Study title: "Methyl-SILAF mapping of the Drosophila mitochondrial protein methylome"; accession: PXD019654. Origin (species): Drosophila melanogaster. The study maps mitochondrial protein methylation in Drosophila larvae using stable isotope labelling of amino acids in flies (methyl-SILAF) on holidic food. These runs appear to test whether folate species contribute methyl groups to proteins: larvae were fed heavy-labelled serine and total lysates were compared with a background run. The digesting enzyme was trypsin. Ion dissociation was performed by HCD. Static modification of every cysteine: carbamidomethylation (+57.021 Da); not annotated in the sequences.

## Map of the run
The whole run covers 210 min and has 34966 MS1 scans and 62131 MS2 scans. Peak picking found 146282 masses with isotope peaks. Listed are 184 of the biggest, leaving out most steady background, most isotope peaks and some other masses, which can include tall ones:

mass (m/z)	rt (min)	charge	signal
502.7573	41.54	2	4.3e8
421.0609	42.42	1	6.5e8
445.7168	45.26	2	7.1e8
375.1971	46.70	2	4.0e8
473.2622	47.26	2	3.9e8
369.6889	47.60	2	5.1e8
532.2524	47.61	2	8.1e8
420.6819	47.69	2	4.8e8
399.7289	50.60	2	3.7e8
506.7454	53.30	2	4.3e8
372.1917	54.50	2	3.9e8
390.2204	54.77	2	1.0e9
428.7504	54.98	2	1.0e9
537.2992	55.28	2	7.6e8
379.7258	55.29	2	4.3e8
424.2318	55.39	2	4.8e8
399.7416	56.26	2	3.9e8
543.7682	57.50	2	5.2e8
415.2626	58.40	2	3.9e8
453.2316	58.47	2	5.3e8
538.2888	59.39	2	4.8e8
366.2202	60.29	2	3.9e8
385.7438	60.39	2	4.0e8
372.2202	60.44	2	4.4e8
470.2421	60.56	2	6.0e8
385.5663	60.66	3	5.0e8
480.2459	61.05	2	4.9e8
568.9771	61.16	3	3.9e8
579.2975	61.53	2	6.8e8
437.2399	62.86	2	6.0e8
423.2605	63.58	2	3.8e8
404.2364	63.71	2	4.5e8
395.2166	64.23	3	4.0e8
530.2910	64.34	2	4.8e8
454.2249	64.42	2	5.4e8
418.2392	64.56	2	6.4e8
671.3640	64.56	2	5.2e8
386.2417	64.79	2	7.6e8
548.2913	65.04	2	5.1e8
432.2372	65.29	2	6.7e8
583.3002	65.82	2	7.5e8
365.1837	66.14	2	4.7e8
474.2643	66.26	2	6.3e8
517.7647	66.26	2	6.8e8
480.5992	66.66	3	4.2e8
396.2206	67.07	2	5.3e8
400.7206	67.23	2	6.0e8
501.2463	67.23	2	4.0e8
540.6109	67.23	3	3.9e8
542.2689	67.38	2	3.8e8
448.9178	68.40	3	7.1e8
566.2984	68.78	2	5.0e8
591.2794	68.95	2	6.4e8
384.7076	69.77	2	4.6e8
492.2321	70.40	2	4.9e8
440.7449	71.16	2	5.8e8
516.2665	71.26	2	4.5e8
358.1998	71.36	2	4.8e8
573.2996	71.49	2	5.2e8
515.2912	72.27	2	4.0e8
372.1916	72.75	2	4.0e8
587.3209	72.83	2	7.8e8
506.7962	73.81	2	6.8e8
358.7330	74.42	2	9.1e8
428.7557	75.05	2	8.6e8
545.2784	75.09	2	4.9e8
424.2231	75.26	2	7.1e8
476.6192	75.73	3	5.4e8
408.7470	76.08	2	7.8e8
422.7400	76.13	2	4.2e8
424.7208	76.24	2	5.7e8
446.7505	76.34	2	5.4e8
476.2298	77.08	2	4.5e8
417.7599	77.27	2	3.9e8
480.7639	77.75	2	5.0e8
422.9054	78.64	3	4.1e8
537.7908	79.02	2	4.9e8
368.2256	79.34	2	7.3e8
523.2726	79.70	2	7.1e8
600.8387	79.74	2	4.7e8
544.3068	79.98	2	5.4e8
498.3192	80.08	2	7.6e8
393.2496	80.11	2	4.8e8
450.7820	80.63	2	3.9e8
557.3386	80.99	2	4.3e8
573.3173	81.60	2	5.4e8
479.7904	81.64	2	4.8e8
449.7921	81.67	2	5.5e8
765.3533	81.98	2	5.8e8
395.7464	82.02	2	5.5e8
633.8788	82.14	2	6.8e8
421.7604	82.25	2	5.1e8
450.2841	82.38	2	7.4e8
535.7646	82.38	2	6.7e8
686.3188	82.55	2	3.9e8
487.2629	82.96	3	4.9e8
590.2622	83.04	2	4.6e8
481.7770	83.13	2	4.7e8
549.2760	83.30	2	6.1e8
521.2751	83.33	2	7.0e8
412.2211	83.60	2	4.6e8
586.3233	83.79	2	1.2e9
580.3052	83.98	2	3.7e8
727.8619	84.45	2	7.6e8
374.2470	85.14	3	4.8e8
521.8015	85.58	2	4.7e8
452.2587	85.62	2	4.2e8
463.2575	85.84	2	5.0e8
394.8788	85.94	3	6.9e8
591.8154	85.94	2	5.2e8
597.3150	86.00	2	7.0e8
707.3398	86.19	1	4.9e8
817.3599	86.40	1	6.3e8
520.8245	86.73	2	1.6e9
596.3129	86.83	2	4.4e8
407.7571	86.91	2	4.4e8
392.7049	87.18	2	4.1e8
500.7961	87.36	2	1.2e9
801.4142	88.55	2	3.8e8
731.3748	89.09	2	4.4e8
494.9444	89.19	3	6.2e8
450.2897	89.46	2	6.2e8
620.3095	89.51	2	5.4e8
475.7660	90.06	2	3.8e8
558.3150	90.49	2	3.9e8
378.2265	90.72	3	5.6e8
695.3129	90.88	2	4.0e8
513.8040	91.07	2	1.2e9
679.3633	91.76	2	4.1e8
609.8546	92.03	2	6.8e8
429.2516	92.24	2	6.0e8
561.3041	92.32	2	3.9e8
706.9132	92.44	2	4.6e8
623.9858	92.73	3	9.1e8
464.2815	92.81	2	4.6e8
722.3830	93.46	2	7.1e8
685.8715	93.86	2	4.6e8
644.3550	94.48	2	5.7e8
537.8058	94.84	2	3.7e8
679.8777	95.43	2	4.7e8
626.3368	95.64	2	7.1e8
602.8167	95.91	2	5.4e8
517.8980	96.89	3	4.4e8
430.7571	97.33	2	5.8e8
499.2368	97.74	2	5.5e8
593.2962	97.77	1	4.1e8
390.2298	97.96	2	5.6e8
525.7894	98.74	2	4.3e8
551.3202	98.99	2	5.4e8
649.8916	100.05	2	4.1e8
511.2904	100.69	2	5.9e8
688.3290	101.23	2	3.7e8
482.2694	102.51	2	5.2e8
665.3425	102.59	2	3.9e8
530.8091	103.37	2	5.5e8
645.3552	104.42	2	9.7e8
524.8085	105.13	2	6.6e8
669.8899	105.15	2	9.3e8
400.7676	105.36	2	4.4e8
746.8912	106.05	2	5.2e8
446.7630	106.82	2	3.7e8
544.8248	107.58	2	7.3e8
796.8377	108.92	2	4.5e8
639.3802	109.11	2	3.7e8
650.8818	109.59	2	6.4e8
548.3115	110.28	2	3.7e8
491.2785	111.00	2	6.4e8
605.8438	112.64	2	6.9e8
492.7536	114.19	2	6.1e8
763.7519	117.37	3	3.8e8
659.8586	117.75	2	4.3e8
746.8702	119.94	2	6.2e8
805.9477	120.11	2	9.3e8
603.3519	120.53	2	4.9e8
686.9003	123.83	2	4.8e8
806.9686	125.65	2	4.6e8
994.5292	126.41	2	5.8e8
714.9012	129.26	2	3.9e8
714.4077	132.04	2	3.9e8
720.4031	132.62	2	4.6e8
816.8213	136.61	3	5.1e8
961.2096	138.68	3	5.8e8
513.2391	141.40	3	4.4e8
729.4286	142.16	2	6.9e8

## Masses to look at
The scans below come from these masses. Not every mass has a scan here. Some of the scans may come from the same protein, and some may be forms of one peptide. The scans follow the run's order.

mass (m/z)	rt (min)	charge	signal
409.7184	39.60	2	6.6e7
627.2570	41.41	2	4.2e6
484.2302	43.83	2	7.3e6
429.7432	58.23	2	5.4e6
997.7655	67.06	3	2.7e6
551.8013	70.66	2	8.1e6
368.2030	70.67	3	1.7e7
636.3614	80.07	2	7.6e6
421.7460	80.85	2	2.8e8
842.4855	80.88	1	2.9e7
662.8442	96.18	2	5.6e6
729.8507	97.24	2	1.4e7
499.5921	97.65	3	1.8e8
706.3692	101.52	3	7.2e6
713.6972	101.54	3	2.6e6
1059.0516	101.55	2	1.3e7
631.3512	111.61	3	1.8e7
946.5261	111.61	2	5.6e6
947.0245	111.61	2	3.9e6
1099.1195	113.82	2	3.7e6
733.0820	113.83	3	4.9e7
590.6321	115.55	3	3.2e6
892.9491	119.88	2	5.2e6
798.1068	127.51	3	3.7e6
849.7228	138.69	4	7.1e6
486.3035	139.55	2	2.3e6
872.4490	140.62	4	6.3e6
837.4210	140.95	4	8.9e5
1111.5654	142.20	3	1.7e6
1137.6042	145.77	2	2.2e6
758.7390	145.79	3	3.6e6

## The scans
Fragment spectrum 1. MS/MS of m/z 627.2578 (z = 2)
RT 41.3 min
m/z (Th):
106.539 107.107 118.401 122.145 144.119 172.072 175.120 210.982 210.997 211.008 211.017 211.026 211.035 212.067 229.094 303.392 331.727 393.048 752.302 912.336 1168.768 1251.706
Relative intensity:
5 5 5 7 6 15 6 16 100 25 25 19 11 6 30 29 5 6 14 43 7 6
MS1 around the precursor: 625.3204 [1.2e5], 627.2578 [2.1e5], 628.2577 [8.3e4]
Peak assignments: 175.120 y1 +R, 752.302 y6, 912.336 y7 +C, 172.072 b2 +NG, 229.094 b3 +G, 212.067 b3-NH3
Leading candidate: NGGICDCQSSR
Certainty: near certain, 99%
From: Mitochondrial-processing peptidase subunit alpha (Mppa, Q7K3W2)

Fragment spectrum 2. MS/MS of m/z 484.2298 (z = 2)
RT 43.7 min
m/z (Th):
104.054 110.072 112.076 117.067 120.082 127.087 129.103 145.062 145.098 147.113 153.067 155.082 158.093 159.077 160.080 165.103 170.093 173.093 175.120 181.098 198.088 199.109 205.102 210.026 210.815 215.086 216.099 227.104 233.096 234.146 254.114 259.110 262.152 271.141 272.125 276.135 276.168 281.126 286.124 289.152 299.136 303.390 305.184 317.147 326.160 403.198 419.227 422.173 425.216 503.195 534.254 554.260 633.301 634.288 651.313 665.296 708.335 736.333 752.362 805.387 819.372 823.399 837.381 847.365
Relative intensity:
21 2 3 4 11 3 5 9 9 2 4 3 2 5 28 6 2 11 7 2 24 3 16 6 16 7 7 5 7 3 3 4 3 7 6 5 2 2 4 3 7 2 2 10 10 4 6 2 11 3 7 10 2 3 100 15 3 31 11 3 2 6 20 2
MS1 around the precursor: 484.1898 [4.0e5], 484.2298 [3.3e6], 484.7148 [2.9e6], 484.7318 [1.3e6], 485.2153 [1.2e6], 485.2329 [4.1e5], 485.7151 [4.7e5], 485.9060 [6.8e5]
Peak assignments: 175.120 y1 +R, 262.152 y2 +S, 425.216 y3 +Y, 554.260 y4 +E, 651.313 y5 +P, 326.160 y5 2+, 752.362 y6 +T, 823.399 y7 +A, 145.062 b2 +GS, 216.099 b3 +A, 317.147 b4 +T, 158.093 y1-NH3, 633.301 y5-H2O, 634.288 y5-NH3, 805.387 y7-H2O, 403.198 y7-H2O 2+, 198.088 b3-H2O, 299.136 b4-H2O, 117.067 a2, 289.152 a4, 145.098 internal AT-CO, 155.082 internal AT-H2O, 159.077 internal SA, 173.093 internal AT, 181.098 internal TP-H2O, 199.109 internal TP, 227.104 internal PE
Leading candidate: GSATPEYSR
Certainty: near certain, 99%
From: Caseinolytic protease chaperone subunit, isoform C (ClpX, A0A0B4LID7)
Probably co-isolated: MTAMDNASK (2+), giving 147.113 y1, 233.096 b2, 234.146 y2, 305.184 y3, 419.227 y4, 534.254 y5, 665.296 y6, 736.333 y7, 837.381 y8

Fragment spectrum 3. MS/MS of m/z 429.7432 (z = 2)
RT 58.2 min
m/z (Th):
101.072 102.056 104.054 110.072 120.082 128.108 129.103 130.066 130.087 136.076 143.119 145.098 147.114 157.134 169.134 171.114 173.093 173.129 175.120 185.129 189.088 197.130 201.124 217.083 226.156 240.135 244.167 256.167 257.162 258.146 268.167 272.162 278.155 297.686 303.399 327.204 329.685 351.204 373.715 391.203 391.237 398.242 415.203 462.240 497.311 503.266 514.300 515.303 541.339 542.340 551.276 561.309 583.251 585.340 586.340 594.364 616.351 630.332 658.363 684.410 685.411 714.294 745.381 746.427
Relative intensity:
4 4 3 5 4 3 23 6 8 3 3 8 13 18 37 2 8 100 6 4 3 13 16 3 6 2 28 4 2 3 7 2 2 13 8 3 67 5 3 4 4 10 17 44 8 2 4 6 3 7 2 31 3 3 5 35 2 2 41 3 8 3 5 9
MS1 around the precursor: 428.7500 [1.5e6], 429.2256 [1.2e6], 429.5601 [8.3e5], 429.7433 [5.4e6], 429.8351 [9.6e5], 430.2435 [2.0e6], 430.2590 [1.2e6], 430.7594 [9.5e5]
Peak assignments: 147.114 y1 +K, 244.167 y2 +P, 391.203 y3 +M[Oxidation], 462.240 y4 +A, 561.309 y5 +V, 658.363 y6 +P, 329.685 y6 2+, 201.124 b2 +SL, 129.103 y1-H2O, 130.087 y1-NH3, 226.156 y2-H2O, 327.204 y3-CH4SO, 398.242 y4-CH4SO, 497.311 y5-CH4SO, 594.364 y6-CH4SO, 297.686 y6-CH4SO 2+, 173.129 a2, 143.119 internal VA-CO, 169.134 internal PV-CO, 171.114 internal VA, 197.130 internal PV, 268.167 internal PVA, 415.203 internal PVAM[Oxidation], 104.054 M immonium
Leading candidate: SLPVAM[Oxidation]PK
Certainty: near certain, 99%
From: RH26422p (CG34330-RA, Q8SXF6)

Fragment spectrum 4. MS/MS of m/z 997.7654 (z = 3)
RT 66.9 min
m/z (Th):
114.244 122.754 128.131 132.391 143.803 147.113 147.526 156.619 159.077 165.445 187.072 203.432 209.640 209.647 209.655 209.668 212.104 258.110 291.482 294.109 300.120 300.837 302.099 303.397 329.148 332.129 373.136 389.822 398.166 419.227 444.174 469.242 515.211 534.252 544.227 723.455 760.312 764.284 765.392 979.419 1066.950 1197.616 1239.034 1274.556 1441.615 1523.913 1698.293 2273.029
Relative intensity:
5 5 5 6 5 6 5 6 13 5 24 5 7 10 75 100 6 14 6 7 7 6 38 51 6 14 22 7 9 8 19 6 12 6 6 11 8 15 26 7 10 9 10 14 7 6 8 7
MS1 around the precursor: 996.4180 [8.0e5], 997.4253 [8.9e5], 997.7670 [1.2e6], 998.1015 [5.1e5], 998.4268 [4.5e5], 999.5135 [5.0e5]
Peak assignments: 147.113 y1 +K, 1441.615 y12, 1066.950 y19 2+, 1239.034 y23 2+, 1274.556 y24 2+ +A, 187.072 b2 +DA, 302.099 b3 +D, 373.136 b4 +A, 444.174 b5 +A, 515.211 b6 +A, 760.312 b9 +SGT, 159.077 a2, 258.110 internal ADA, 329.148 internal ADAA
Leading candidate: DADAAASGTVATDSDTTTDNDKN[Deamidated]FENSEK
Certainty: long shot, 30%
Alternatives: DADAAASGTVATDSDTTTDN[Deamidated]DKNFENSEK (long shot, 30%); DADAAASGTVATDSDTTTDNDKNFEN[Deamidated]SEK (long shot, 25%)
From: Caseinolytic protease chaperone subunit, isoform C (ClpX, A0A0B4LID7)

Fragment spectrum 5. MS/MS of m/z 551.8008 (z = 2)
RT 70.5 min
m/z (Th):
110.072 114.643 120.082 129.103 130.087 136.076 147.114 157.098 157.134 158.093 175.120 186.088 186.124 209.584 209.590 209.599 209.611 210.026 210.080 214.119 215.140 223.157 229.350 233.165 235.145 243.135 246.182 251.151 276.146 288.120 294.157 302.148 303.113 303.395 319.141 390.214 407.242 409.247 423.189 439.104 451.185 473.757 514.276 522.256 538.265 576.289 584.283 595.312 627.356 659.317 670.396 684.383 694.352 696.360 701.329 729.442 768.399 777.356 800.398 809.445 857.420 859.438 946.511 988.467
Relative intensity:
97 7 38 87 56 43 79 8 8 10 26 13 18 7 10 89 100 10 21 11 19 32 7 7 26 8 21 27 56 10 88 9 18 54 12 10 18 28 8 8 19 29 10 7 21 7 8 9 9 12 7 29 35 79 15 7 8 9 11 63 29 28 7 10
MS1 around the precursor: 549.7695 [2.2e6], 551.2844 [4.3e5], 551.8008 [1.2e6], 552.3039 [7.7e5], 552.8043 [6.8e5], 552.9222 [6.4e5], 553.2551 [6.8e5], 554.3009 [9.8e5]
Peak assignments: 147.114 y1 +K, 246.182 y2 +V, 409.247 y3 +Y, 595.312 y5 +AD, 696.360 y6 +T, 809.445 y7 +I, 946.511 y8 +H, 473.757 y8 2+, 157.098 b2 +GV, 294.157 b3 +H, 407.242 b4 +I, 694.352 b7 +TAD, 857.420 b8 +Y, 130.087 y1-NH3, 276.146 b3-H2O, 129.103 a2, 215.140 internal IT, 223.157 internal HI-CO, 251.151 internal HI, 288.120 internal TAD, 451.185 internal TADY, 110.072 H immonium, 136.076 Y immonium
Leading candidate: GVHITADYVK
Certainty: near certain, 99%
From: Caseinolytic protease chaperone subunit, isoform C (ClpX, A0A0B4LID7)

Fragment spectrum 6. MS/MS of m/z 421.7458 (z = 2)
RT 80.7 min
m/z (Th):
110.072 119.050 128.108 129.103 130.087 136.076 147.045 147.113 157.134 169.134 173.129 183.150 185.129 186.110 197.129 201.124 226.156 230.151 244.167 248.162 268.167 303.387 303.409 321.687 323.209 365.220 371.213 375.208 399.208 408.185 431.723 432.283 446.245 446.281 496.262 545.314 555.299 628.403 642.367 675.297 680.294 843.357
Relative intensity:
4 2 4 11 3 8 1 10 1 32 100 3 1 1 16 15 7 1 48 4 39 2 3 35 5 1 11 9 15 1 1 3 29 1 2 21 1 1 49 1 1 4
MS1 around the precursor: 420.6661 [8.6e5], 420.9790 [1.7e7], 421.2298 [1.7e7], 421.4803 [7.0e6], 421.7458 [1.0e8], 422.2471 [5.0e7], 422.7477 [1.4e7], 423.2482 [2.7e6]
Against scan 3, this peptide measures about 15.99 Da lighter. Recurring here: scan 3's b2, y1 and y2. Moved by the same mass, divided by the ion's charge: scan 3's y3 to 375.208, y4 to 446.245, y5 to 545.314, y6 to 642.367, y6 2+ to 321.687.
Peak assignments: 147.113 y1 +K, 244.167 y2 +P, 375.208 y3 +M, 446.245 y4 +A, 545.314 y5 +V, 642.367 y6 +P, 321.687 y6 2+, 201.124 b2 +SL, 129.103 y1-H2O, 130.087 y1-NH3, 226.156 y2-H2O, 173.129 a2, 169.134 internal PV-CO, 197.129 internal PV, 268.167 internal PVA, 399.208 internal PVAM, 496.262 internal PVAMP
Leading candidate: SLPVAMPK
Certainty: near certain, 99%
From: RH26422p (CG34330-RA, Q8SXF6)

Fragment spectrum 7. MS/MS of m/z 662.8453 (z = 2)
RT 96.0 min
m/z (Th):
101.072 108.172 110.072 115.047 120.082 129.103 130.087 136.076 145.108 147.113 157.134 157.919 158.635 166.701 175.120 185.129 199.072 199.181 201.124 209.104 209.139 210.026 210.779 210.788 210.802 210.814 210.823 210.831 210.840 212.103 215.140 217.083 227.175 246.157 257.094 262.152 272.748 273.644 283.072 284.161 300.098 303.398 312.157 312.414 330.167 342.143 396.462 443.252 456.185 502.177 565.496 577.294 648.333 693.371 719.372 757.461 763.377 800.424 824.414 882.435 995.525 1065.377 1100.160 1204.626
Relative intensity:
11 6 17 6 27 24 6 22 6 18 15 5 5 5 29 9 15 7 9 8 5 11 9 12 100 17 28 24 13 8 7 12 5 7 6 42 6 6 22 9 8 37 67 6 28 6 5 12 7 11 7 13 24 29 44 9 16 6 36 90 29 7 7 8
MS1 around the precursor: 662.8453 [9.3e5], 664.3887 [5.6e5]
Peak assignments: 175.120 y1 +R, 262.152 y2 +S, 577.294 y5 +SID, 648.333 y6 +A, 719.372 y7 +A, 882.435 y8 +Y, 995.525 y9 +I, 217.083 b2 +DT, 330.167 b3 +L, 443.252 b4 +I, 199.072 b2-H2O, 312.157 b3-H2O, 136.076 Y immonium
Leading candidate: DTLIYAASIDSR
Certainty: near certain, 99%
From: Mitochondrial-processing peptidase subunit alpha (Mppa, Q7K3W2)

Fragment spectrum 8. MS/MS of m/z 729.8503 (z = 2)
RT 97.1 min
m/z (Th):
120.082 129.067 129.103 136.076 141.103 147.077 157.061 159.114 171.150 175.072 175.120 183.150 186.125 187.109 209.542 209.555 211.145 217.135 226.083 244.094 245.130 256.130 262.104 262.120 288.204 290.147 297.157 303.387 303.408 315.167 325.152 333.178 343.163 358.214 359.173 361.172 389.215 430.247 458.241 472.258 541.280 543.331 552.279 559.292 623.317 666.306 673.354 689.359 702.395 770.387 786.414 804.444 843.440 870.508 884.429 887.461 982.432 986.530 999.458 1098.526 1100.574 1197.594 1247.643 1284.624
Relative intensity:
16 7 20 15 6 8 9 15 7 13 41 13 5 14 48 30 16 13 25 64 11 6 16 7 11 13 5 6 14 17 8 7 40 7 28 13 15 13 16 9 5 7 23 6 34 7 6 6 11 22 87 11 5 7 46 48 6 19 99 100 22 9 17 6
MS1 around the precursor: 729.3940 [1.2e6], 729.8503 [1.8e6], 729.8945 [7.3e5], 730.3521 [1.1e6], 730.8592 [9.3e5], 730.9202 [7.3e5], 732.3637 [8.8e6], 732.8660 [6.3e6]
Peak assignments: 175.120 y1 +R, 290.147 y2 +D, 389.215 y3 +V, 552.279 y4 +Y, 623.317 y5 +A, 770.387 y6 +F, 884.429 y7 +N, 999.458 y8 +D, 1098.526 y9 +V, 1197.594 y10 +V, 1284.624 y11 +S, 175.072 b2 +SS, 262.104 b3 +S, 361.172 b4 +V, 982.432 y8-NH3, 157.061 b2-H2O, 244.094 b3-H2O, 343.163 b4-H2O, 147.077 a2, 333.178 a4, 159.114 internal SV-CO, 187.109 internal SV, 262.120 internal NF, 120.082 F immonium, 136.076 Y immonium
Leading candidate: SSSVVDNFAYVDR
Certainty: near certain, 99%
From: RH26422p (CG34330-RA, Q8SXF6)

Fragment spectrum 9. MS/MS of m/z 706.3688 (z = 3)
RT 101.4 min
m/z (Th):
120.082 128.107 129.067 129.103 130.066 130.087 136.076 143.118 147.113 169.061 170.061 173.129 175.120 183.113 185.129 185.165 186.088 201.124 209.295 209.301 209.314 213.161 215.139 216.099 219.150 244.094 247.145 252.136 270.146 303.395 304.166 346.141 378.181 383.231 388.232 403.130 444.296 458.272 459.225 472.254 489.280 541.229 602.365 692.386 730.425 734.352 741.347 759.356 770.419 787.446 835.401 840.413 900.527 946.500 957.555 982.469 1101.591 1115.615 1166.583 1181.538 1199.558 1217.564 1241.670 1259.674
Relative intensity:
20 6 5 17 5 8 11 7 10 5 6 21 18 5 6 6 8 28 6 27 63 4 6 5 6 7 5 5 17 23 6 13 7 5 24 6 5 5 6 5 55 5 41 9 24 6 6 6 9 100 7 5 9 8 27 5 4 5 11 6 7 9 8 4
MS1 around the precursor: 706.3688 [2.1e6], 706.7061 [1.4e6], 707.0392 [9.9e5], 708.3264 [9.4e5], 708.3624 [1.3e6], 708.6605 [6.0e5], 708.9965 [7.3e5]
Peak assignments: 175.120 y1 +R, 388.232 y4 +GGV, 489.280 y5 +T, 602.365 y6 +I, 730.425 y7 +Q, 787.446 y8 +G, 900.527 y9 +I, 957.555 y10 +G, 1115.615 y12 +GT, 1259.674 y14 +GS, 201.124 b2 +VT, 759.356 b8, 1217.564 b14, 472.254 y5-NH3, 770.419 y8-NH3, 1241.670 y14-H2O, 183.113 b2-H2O, 270.146 b3-H2O, 383.231 b4-H2O, 741.347 b8-H2O, 840.413 b9-H2O, 1199.558 b14-H2O, 173.129 a2, 186.088 internal GQ, 215.139 internal IT, 216.099 internal GTG
Leading candidate: VTSLGGDEVGSGTGIGQITGGVR
Certainty: near certain, 99%
From: Mitochondrial-processing peptidase subunit alpha (Mppa, Q7K3W2)

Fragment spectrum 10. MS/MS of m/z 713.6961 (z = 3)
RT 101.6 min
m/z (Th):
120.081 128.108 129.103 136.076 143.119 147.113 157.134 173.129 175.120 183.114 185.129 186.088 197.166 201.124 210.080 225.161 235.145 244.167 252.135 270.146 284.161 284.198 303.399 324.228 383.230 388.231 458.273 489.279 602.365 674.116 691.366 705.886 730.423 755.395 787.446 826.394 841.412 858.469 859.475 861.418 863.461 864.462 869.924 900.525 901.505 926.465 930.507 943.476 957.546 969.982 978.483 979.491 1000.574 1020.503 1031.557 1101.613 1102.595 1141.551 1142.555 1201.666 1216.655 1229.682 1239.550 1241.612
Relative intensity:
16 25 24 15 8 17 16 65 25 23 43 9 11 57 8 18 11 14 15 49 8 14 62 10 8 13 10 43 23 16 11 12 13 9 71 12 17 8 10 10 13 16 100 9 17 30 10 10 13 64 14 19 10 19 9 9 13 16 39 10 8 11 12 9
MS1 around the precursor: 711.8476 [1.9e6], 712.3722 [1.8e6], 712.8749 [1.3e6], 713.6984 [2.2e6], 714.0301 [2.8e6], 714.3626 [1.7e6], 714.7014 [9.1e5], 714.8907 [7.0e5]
Relative to scan 9, this peptide measures about 21.98 Da heavier. Shared peaks include scan 9's y1, y4, y5, y6, y7, y8, y9 and y10. Shifted by that mass: that scan's b14 to 1239.550.
Peak assignments: 175.120 y1 +R, 388.231 y4 +GGV, 489.279 y5 +T, 602.365 y6 +I, 730.423 y7 +Q, 787.446 y8 +G, 900.525 y9 +I, 957.546 y10 +G, 755.395 y16 2+, 841.412 y18 2+ +GD, 869.924 y19 2+ +G, 926.465 y20 2+ +L, 969.982 y21 2+ +S, 1020.503 y22 2+ +T, 201.124 b2 +VT, 1239.550 b14, 183.114 b2-H2O, 270.146 b3-H2O, 383.230 b4-H2O, 173.129 a2, 186.088 internal GQ
Leading candidate: VTSLGGDEVGSGTGIGQITGGVR with a sodium ion in place of a proton (+21.982 Da) (unlocalised)
Certainty: very likely, 90%
From: Mitochondrial-processing peptidase subunit alpha (Mppa, Q7K3W2)

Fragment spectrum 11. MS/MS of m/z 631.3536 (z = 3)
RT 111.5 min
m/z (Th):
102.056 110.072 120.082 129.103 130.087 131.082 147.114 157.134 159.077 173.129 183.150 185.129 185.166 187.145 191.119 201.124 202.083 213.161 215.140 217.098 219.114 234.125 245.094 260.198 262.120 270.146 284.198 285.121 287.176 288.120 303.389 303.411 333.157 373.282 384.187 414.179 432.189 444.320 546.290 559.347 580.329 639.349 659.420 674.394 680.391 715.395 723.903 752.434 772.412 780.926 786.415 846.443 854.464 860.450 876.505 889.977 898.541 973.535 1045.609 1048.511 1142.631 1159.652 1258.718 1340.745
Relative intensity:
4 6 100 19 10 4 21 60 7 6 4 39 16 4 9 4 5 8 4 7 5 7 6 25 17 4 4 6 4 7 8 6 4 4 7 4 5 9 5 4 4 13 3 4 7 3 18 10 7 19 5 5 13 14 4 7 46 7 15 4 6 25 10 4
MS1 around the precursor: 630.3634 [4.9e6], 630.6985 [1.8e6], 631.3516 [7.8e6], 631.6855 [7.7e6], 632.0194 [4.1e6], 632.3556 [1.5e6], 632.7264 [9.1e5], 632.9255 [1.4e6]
Peak assignments: 147.114 y1 +K, 260.198 y2 +L, 373.282 y3 +I, 187.145 y3 2+, 444.320 y4 +A, 559.347 y5 +D, 898.541 y8 +PNK, 1045.609 y9 +F, 1159.652 y10 +N, 580.329 y10 2+, 1258.718 y11 +V, 680.391 y12 2+ +T, 723.903 y13 2+ +S, 780.926 y14 2+ +N, 854.464 y15 2+ +F, 889.977 y16 2+ +A, 185.129 b2 +LA, 129.103 y1-H2O, 130.087 y1-NH3, 1142.631 y10-NH3, 715.395 y13-NH3 2+, 772.412 y14-NH3 2+, 157.134 a2, 173.129 internal TV-CO, 191.119 internal AF-CO, 201.124 internal TV, 202.083 internal NS, 219.114 internal AF, 234.125 internal FN-CO, 262.120 internal FN, 333.157 internal AFN, 639.349 internal PNKDAI, 120.082 F immonium
Leading candidate: LAFNSTVNFPNKDAILK
Certainty: near certain, 99%
From: Mitochondrial-processing peptidase subunit alpha (Mppa, Q7K3W2)

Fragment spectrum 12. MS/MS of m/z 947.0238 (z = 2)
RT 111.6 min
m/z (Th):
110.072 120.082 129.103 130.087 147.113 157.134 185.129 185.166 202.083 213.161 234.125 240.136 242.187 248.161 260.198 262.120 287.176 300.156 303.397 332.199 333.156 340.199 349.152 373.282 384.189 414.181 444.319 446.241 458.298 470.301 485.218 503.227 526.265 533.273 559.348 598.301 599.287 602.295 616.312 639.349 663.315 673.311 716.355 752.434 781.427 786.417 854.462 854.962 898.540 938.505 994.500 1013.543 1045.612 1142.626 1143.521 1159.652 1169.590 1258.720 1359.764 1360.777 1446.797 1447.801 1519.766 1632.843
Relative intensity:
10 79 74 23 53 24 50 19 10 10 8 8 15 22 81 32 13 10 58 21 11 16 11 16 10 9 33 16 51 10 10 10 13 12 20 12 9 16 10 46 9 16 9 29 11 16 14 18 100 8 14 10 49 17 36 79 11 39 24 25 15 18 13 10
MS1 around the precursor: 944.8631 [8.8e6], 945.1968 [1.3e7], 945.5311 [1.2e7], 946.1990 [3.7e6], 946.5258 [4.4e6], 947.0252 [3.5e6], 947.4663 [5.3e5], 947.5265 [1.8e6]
Peak assignments: 147.113 y1 +K, 260.198 y2 +L, 373.282 y3 +I, 444.319 y4 +A, 559.348 y5 +D, 898.540 y8 +PNK, 1045.612 y9 +F, 1159.652 y10 +N, 1258.720 y11 +V, 1359.764 y12 +T, 1446.797 y13 +S, 854.462 y15 2+ +FN, 185.129 b2 +LA, 332.199 b3 +F, 446.241 b4 +N, 533.273 b5 +S, 994.500 b9, 1519.766 b14, 1632.843 b15 +I, 129.103 y1-H2O, 130.087 y1-NH3, 242.187 y2-H2O, 1142.626 y10-NH3, 616.312 b6-H2O, 157.134 a2, 202.083 internal NS, 234.125 internal FN-CO, 262.120 internal FN, 300.156 internal DAI, 333.156 internal AFN, 340.199 internal PNK, 349.152 internal FNS, 526.265 internal PNKDA, 639.349 internal PNKDAI, 120.082 F immonium, 854.962 y15 2+ iso1, 1360.777 y12 iso1, 1447.801 y13 iso1
Leading candidate: LAFNSTVNFPNKDAILK picked at isotope +1
Certainty: near certain, 99%
From: Mitochondrial-processing peptidase subunit alpha (Mppa, Q7K3W2)

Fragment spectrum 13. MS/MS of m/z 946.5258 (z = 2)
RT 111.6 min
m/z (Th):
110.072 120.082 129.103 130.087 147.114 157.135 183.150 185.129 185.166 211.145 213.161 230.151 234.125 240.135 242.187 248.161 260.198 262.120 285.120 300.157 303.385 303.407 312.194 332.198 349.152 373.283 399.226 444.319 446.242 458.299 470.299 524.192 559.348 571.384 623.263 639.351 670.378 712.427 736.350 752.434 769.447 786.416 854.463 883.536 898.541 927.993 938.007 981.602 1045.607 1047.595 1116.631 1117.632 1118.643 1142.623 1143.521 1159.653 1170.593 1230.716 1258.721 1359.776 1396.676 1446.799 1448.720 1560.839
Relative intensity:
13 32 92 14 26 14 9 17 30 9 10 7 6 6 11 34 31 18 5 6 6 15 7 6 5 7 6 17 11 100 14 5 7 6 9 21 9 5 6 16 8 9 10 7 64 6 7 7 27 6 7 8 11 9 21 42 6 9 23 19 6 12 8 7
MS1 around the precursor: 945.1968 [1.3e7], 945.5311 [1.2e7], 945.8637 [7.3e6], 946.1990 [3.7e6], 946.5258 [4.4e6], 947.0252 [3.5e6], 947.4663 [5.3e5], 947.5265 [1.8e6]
The same neutral mass as scan 11, at another charge and at about the same time. Shared peaks include scan 11's y3, y4, y5, y8, y9, y10, y11 and y15 2+.
Peak assignments: 147.114 y1 +K, 260.198 y2 +L, 373.283 y3 +I, 444.319 y4 +A, 559.348 y5 +D, 898.541 y8 +PNK, 1045.607 y9 +F, 1159.653 y10 +N, 1258.721 y11 +V, 1359.776 y12 +T, 1446.799 y13 +S, 1560.839 y14 +N, 854.463 y15 2+ +F, 185.129 b2 +LA, 332.198 b3 +F, 446.242 b4 +N, 1448.720 b13, 129.103 y1-H2O, 130.087 y1-NH3, 242.187 y2-H2O, 1142.623 y10-NH3, 157.135 a2, 938.007 p-NH3 2+, 234.125 internal FN-CO, 262.120 internal FN, 300.157 internal DAI, 349.152 internal FNS, 639.351 internal PNKDAI, 120.082 F immonium
Leading candidate: LAFNSTVNFPNKDAILK
Certainty: near certain, 99%
From: Mitochondrial-processing peptidase subunit alpha (Mppa, Q7K3W2)

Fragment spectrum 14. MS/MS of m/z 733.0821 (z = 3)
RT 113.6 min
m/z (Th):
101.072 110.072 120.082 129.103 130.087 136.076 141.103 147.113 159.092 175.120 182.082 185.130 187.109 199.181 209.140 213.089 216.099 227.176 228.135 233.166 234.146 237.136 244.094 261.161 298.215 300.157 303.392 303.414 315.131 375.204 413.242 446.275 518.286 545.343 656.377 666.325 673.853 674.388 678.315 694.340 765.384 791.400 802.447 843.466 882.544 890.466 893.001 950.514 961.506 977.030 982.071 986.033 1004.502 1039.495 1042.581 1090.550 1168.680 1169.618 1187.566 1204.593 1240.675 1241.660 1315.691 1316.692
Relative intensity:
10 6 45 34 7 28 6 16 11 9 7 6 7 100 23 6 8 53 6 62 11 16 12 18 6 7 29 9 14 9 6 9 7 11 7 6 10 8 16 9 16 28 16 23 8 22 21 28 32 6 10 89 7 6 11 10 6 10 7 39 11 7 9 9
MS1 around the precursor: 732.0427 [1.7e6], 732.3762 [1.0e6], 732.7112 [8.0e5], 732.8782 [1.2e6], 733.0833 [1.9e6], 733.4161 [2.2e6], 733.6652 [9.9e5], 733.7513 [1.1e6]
Peak assignments: 175.120 y1 +R, 446.275 y4 +SLA, 545.343 y5 +V, 674.388 y6 +E, 802.447 y7 +Q, 1004.502 y9 +SD, 1315.691 y12 +PTL, 843.466 y15 2+ +TLR, 893.001 y16 2+ +V, 950.514 y17 2+ +D, 986.033 y18 2+ +A, 1042.581 y19 2+ +L, 227.176 b2 +LL, 298.215 b3 +A, 413.242 b4 +D, 882.544 b8, 656.377 y6-H2O, 977.030 y18-H2O 2+, 199.181 a2, 300.157 internal LAD, 101.072 Q immonium, 1316.692 y12 iso1
Leading candidate: LLADVTLRPTLSDQEVSLAR
Certainty: near certain, 99%
From: Mitochondrial-processing peptidase subunit alpha (Mppa, Q7K3W2)

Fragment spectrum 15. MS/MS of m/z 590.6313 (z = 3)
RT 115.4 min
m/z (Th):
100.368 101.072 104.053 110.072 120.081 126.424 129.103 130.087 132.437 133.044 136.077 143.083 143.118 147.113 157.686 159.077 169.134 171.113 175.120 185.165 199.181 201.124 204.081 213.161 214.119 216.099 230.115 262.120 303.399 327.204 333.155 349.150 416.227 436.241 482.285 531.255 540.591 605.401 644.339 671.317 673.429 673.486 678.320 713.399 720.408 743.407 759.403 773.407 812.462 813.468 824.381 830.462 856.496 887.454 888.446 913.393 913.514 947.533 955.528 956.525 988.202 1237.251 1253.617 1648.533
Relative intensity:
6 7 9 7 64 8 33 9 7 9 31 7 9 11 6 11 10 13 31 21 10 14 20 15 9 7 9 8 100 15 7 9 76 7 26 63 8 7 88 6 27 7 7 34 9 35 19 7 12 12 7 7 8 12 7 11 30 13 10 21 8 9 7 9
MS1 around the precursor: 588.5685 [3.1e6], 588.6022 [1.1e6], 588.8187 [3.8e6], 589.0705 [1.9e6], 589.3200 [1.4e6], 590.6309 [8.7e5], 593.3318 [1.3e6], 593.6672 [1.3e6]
Peak assignments: 175.120 y1 +R, 416.227 y4 +SGP, 531.255 y5 +D, 644.339 y6 +I, 743.407 y7 +V, 856.496 y8 +L, 913.514 y9 +G, 349.150 b3 +YGQ, 913.393 b8, 333.155 internal GQF, 101.072 Q immonium, 120.081 F immonium, 133.044 C(cam) immonium, 136.077 Y immonium
Leading candidate: YGQFCTVGLVIDSGPR picked at isotope +1
Certainty: near certain, 99%
From: Mitochondrial-processing peptidase subunit alpha (Mppa, Q7K3W2)

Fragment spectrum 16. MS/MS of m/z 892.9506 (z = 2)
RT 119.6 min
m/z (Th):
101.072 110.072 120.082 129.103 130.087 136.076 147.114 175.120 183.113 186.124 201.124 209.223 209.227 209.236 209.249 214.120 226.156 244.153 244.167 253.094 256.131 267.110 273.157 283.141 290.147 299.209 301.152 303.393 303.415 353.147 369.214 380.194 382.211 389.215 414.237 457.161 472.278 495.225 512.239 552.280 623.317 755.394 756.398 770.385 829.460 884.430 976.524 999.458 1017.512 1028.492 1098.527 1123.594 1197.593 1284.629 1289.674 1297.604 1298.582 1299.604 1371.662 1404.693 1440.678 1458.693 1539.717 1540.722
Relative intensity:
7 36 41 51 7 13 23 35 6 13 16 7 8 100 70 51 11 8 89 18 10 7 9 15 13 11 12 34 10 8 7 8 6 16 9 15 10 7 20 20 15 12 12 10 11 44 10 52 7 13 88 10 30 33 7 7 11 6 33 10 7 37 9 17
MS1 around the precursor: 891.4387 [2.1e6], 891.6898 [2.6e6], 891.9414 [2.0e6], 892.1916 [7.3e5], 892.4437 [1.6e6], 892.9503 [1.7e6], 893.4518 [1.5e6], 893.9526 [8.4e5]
Relative to scan 8, this peptide measures about 326.20 Da heavier. Shared peaks include that scan's y4, y5, y6, y7, y8, y9, y10 and y11.
Peak assignments: 175.120 y1 +R, 290.147 y2 +D, 389.215 y3 +V, 552.280 y4 +Y, 623.317 y5 +A, 770.385 y6 +F, 884.430 y7 +N, 999.458 y8 +D, 1098.527 y9 +V, 1197.593 y10 +V, 1284.629 y11 +S, 1371.662 y12 +S, 1458.693 y13 +S, 214.120 b3 +GGV, 414.237 b5 +LS, 1440.678 y13-H2O, 186.124 a3, 183.113 internal LS-H2O, 201.124 internal LS, 120.082 F immonium, 136.076 Y immonium
Leading candidate: GGVLSSSVVDNFAYVDR
Certainty: near certain, 99%
From: RH26422p (CG34330-RA, Q8SXF6)

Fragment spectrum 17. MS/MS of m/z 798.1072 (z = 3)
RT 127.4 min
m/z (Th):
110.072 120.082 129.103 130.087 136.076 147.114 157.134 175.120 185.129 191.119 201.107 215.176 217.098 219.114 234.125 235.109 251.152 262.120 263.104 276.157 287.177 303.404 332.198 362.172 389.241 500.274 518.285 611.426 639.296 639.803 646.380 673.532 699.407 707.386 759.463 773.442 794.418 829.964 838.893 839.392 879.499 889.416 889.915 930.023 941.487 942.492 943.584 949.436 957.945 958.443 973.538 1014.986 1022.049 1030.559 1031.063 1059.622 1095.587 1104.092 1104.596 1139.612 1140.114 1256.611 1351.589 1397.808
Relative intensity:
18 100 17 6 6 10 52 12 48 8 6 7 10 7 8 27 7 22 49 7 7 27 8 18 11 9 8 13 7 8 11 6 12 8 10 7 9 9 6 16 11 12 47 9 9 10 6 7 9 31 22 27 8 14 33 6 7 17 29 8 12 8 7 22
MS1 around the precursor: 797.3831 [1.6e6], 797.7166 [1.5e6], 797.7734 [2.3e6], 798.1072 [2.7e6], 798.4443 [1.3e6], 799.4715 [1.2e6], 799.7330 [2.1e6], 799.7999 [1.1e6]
Peak assignments: 147.114 y1 +K, 276.157 y2 +E, 389.241 y3 +L, 518.285 y4 +E, 646.380 y5 +K, 759.463 y6 +L, 943.584 y8 +AI, 1397.808 y12, 699.407 y12 2+, 829.964 y14 2+ +NF, 879.499 y15 2+ +V, 930.023 y16 2+ +T, 973.538 y17 2+ +S, 1030.559 y18 2+ +N, 1104.092 y19 2+ +F, 1139.612 y20 2+ +A, 185.129 b2 +LA, 332.198 b3 +F, 129.103 y1-H2O, 130.087 y1-NH3, 500.274 y4-H2O, 1022.049 y18-NH3 2+, 1095.587 y19-NH3 2+, 157.134 a2, 191.119 internal AF-CO, 219.114 internal AF, 234.125 internal FN-CO, 262.120 internal FN, 120.082 F immonium, 1031.063 y18 2+ iso1, 1104.596 y19 2+ iso1, 1140.114 y20 2+ iso1
Leading candidate: LAFNSTVNFPNKDAILKELEK picked at isotope +1
Certainty: near certain, 99%
From: Mitochondrial-processing peptidase subunit alpha (Mppa, Q7K3W2)

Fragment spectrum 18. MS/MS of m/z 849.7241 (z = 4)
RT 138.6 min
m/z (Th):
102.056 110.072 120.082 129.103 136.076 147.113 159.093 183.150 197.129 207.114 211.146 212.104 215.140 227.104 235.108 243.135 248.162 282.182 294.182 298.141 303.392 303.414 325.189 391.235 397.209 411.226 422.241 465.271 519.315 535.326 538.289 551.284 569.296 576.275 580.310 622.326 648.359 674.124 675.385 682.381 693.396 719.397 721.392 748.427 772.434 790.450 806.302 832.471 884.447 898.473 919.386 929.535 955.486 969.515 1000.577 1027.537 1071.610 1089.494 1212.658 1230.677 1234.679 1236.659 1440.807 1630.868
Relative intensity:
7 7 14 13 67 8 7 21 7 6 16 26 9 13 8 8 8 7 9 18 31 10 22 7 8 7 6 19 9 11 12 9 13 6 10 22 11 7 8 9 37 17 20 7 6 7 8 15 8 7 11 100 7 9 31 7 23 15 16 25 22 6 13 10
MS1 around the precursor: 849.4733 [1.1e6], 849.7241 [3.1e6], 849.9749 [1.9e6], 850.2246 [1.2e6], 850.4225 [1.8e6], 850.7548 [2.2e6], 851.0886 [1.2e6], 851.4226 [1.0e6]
Peak assignments: 147.113 y1 +K, 248.162 y2 +T, 519.315 y5 +SAI, 648.359 y6 +E, 719.397 y7 +A, 929.535 y9 +PL, 465.271 y9 2+, 1071.610 y11 +AA, 1234.679 y12 +Y, 1630.868 y16, 243.135 b2 +EI, 580.310 b5 +VTH, 693.396 b6 +L, 790.450 b7 +P, 1000.577 b9 +PL, 1230.677 b11 +TE, 1440.807 b13 +PL, 129.103 y1-H2O, 969.515 y19-NH3 2+, 675.385 b6-H2O, 772.434 b7-H2O, 1212.658 b11-H2O, 102.056 a1, 215.140 a2, 183.150 internal LP-CO, 207.114 internal YA-CO, 211.146 internal LP, 212.104 internal PN, 227.104 internal EP, 235.108 internal YA, 282.182 internal APL, 298.141 internal PEA, 325.189 internal LPN, 397.209 internal PEAV, 411.226 internal LPEA, 422.241 internal PLPN, 535.326 internal PLPNL, 538.289 internal PPLTE, 551.284 internal PNLPE, 569.296 internal PLAESA, 622.326 internal PNLPEA, 110.072 H immonium, 136.076 Y immonium
Leading candidate: EIVTHLPPLTEPLPNLPEAVYAAPLAESAITK picked at isotope +1
Certainty: very likely, 95%
From: Mitochondrial-processing peptidase subunit alpha (Mppa, Q7K3W2)

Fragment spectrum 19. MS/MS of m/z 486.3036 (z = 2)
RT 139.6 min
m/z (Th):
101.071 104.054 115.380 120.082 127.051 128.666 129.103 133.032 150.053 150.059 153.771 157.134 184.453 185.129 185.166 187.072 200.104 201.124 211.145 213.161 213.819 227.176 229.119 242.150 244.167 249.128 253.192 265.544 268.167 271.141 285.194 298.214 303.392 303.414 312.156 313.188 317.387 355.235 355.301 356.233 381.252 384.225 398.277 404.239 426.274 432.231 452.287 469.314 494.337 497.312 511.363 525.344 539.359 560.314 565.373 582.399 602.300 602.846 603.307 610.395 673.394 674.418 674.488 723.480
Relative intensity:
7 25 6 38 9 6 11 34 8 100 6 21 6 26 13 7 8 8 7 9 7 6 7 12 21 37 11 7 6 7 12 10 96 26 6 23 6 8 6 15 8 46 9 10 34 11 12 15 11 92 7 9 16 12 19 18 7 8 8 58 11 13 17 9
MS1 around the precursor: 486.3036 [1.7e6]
Peak assignments: 150.059 y1 +M, 249.128 y2 +V, 185.129 b2 +IA, 298.214 b3 +I, 426.274 b5 +AG, 497.312 b6 +A, 610.395 b7 +L, 723.480 b8 +L, 157.134 a2, 398.277 a5, 469.314 a6, 582.399 a7, 200.104 internal AGA, 242.150 internal IAG, 313.188 internal AIAG, 355.235 internal GALL, 104.054 M immonium
Leading candidate: IAIAGALLVM
Certainty: near certain, 99%
From: RH26422p (CG34330-RA, Q8SXF6)

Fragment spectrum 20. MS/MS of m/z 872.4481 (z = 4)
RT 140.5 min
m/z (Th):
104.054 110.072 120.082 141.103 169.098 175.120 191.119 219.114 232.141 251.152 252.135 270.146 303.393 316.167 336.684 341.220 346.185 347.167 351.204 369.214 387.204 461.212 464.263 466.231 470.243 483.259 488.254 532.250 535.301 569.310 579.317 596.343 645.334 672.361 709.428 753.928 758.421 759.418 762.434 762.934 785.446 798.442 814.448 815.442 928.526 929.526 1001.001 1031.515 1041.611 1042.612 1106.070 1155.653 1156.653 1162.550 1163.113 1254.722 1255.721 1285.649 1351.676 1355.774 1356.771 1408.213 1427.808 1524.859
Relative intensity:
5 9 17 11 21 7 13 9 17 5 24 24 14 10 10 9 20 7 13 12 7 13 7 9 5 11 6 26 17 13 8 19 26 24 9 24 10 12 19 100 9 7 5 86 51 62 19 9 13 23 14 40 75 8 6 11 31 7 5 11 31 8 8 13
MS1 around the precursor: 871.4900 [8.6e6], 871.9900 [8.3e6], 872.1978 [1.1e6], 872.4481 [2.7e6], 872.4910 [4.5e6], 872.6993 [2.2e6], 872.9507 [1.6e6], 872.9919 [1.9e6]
Peak assignments: 175.120 y1 +R, 464.263 y4 +AAF, 535.301 y5 +A, 672.361 y6 +H, 336.684 y6 2+, 785.446 y7 +I, 1031.515 y9 +DM, 1162.550 y10 +M, 1001.001 b17 2+, 1106.070 b19 2+ +PI, 1285.649 b22 2+ +LMD, 104.054 M immonium, 110.072 H immonium, 120.082 F immonium
Leading candidate: RAVNFELETLGMRPEQEPILMDMIHAAAFR picked at isotope +1
Certainty: very likely, 90%
From: Mitochondrial-processing peptidase subunit alpha (Mppa, Q7K3W2)

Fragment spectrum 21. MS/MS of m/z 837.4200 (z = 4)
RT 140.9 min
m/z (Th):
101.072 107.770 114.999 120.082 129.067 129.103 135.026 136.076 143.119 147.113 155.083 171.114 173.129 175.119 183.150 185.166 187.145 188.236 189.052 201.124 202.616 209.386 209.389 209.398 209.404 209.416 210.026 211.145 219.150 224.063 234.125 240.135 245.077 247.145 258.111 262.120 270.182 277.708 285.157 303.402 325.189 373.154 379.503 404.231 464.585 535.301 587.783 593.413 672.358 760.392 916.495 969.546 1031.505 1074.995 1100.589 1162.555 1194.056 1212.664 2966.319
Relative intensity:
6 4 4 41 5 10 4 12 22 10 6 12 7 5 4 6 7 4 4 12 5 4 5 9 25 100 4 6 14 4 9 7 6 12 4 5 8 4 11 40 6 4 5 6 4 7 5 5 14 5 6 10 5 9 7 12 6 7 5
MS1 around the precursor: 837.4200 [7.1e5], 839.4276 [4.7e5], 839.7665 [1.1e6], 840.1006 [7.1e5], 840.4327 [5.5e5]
Peak assignments: 175.119 y1 +R, 535.301 y5, 672.358 y6 +H, 916.495 y8 +MI, 1031.505 y9 +D, 1162.555 y10 +M, 171.114 b2 +AV, 285.157 b3 +N, 143.119 a2, 101.072 Q immonium, 120.082 F immonium
Leading candidate: AVNFELETLGM[Oxidation]RPEQEPILMDMIHAAAFR picked at isotope +1
Certainty: very likely, 85%
Alternatives: other (long shot, 15%)
From: Mitochondrial-processing peptidase subunit alpha (Mppa, Q7K3W2)

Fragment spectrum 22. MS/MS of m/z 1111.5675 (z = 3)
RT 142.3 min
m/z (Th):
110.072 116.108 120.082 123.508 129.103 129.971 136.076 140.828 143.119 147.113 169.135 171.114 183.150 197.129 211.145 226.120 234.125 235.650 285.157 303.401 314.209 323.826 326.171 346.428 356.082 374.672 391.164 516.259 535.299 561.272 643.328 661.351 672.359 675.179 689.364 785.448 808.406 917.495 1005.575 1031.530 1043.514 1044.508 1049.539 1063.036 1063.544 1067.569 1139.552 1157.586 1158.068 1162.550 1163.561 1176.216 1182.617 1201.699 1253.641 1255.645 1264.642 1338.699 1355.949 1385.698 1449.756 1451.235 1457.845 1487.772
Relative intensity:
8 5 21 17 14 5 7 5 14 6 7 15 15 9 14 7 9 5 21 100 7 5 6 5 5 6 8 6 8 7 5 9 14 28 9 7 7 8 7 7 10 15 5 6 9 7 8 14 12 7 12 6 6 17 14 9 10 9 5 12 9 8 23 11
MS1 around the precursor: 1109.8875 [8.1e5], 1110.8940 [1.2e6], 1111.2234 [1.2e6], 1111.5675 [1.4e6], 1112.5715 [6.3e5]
Peak assignments: 535.299 y5, 672.359 y6 +H, 785.448 y7 +I, 516.259 y9 2+ +DM, 1162.550 y10 +M, 1063.036 y18 2+, 171.114 b2 +AV, 285.157 b3 +N, 561.272 b5 +FE, 1255.645 y22-NH3 2+, 143.119 a2, 391.164 internal NFE, 110.072 H immonium, 120.082 F immonium, 1063.544 y18 2+ iso1, 1163.561 y10 iso1
Leading candidate: AVNFELETLGMRPEQEPILMDMIHAAAFR picked at isotope +3
Certainty: likely, 70%
Alternatives: AVNFELETLGMRPEQ[Deamidated]EPILMDMIHAAAFR picked at isotope +2 (long shot, 15%)
The extra dalton could be deamidation or an isotope peak.
From: Mitochondrial-processing peptidase subunit alpha (Mppa, Q7K3W2)

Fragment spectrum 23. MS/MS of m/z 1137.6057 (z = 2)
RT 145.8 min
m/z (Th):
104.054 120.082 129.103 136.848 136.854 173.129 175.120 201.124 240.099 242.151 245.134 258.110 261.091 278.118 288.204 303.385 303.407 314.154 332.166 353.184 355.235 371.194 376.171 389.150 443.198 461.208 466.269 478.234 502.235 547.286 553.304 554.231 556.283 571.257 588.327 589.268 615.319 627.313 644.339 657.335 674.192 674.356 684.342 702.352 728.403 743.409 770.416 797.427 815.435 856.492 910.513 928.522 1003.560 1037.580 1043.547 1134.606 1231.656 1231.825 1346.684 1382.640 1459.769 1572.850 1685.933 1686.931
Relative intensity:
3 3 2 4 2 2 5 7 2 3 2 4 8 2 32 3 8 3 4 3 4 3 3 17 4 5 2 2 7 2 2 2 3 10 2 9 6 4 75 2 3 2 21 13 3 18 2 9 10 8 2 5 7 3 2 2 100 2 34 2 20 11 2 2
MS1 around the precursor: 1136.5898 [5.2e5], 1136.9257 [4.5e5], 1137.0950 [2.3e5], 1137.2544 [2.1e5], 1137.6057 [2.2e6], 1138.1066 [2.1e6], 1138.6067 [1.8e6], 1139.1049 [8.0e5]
Peak assignments: 175.120 y1 +R, 288.204 y2 +I, 547.286 y5 +GSD, 644.339 y6 +P, 743.409 y7 +V, 856.492 y8 +I, 1003.560 y9 +F, 1134.606 y10 +M, 1231.656 y11 +P, 1346.684 y12 +D, 1459.769 y13 +L, 1572.850 y14 +L, 1685.933 y15 +L, 201.124 b2 +SI, 332.166 b3 +M, 461.208 b4 +E, 589.268 b5 +Q, 702.352 b6 +L, 815.435 b7 +L, 928.522 b8 +L, 1043.547 b9 +D, 627.313 y6-NH3, 314.154 b3-H2O, 443.198 b4-H2O, 571.257 b5-H2O, 684.342 b6-H2O, 797.427 b7-H2O, 910.513 b8-H2O, 173.129 a2, 674.356 a6, 240.099 internal EQ-H2O, 242.151 internal QL, 245.134 internal IM, 258.110 internal EQ, 261.091 internal ME, 353.184 internal EQL-H2O, 355.235 internal QLL, 371.194 internal EQL, 376.171 internal PMF, 389.150 internal MEQ, 502.235 internal IMEQ, 588.327 internal PMFIV, 104.054 M immonium, 120.082 F immonium, 1686.931 y15 iso1
Leading candidate: SIMEQLLLDPMFIVPGSDIR
Certainty: near certain, 99%
From: Caseinolytic protease chaperone subunit, isoform C (ClpX, A0A0B4LID7)

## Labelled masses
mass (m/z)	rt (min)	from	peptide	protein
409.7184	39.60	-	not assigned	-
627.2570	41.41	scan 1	NGGICDCQSSR	Mppa
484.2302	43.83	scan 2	GSATPEYSR	ClpX
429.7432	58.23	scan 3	SLPVAM[Oxidation]PK	RH26422p (Q8SXF6)
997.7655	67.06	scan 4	DADAAASGTVATDSDTTTDNDKN[Deamidated]FENSEK (uncertain)	ClpX
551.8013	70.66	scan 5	GVHITADYVK	ClpX
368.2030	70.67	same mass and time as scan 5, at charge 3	GVHITADYVK	ClpX
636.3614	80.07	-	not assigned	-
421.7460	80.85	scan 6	SLPVAMPK	RH26422p (Q8SXF6)
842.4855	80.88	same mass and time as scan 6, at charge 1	SLPVAMPK	RH26422p (Q8SXF6)
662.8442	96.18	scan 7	DTLIYAASIDSR	Mppa
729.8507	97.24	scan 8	SSSVVDNFAYVDR	RH26422p (Q8SXF6)
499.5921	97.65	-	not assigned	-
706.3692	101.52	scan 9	VTSLGGDEVGSGTGIGQITGGVR	Mppa
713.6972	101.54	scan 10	VTSLGGDEVGSGTGIGQITGGVR with a sodium ion in place of a proton (+21.982 Da) (unlocalised)	Mppa
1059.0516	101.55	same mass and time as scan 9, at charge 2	VTSLGGDEVGSGTGIGQITGGVR	Mppa
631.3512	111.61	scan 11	LAFNSTVNFPNKDAILK	Mppa
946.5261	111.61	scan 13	LAFNSTVNFPNKDAILK	Mppa
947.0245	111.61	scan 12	LAFNSTVNFPNKDAILK picked at isotope +1	Mppa
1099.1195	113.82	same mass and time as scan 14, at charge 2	LLADVTLRPTLSDQEVSLAR	Mppa
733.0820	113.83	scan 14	LLADVTLRPTLSDQEVSLAR	Mppa
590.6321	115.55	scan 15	YGQFCTVGLVIDSGPR picked at isotope +1	Mppa
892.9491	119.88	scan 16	GGVLSSSVVDNFAYVDR	RH26422p (Q8SXF6)
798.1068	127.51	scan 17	LAFNSTVNFPNKDAILKELEK picked at isotope +1	Mppa
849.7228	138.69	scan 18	EIVTHLPPLTEPLPNLPEAVYAAPLAESAITK picked at isotope +1	Mppa
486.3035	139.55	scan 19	IAIAGALLVM	RH26422p (Q8SXF6)
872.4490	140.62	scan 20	RAVNFELETLGMRPEQEPILMDMIHAAAFR picked at isotope +1	Mppa
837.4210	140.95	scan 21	AVNFELETLGM[Oxidation]RPEQEPILMDMIHAAAFR picked at isotope +1	Mppa
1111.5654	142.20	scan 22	AVNFELETLGMRPEQEPILMDMIHAAAFR picked at isotope +3 (uncertain)	Mppa
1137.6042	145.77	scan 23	SIMEQLLLDPMFIVPGSDIR	ClpX
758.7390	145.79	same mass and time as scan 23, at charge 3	SIMEQLLLDPMFIVPGSDIR	ClpX

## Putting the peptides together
- Scans 1, 7, 9, 10, 11, 12, 13, 14, 15, 17, 18, 20, 21 and 22: 10 peptides of Mitochondrial-processing peptidase subunit alpha (Mppa, Q7K3W2). These scans cover residues 28-50, 64-95, 111-126, 142-185 and 193-242 of its 556 residues.
- Scans 2, 4, 5 and 23: 4 peptides of Caseinolytic protease chaperone subunit, isoform C (ClpX, A0A0B4LID7). These scans cover residues 601-668 of its 679 residues.
- Scans 3, 6, 8, 16 and 19: 4 peptides of RH26422p (CG34330-RA, Q8SXF6). These scans cover residues 47-81 of its 90 residues.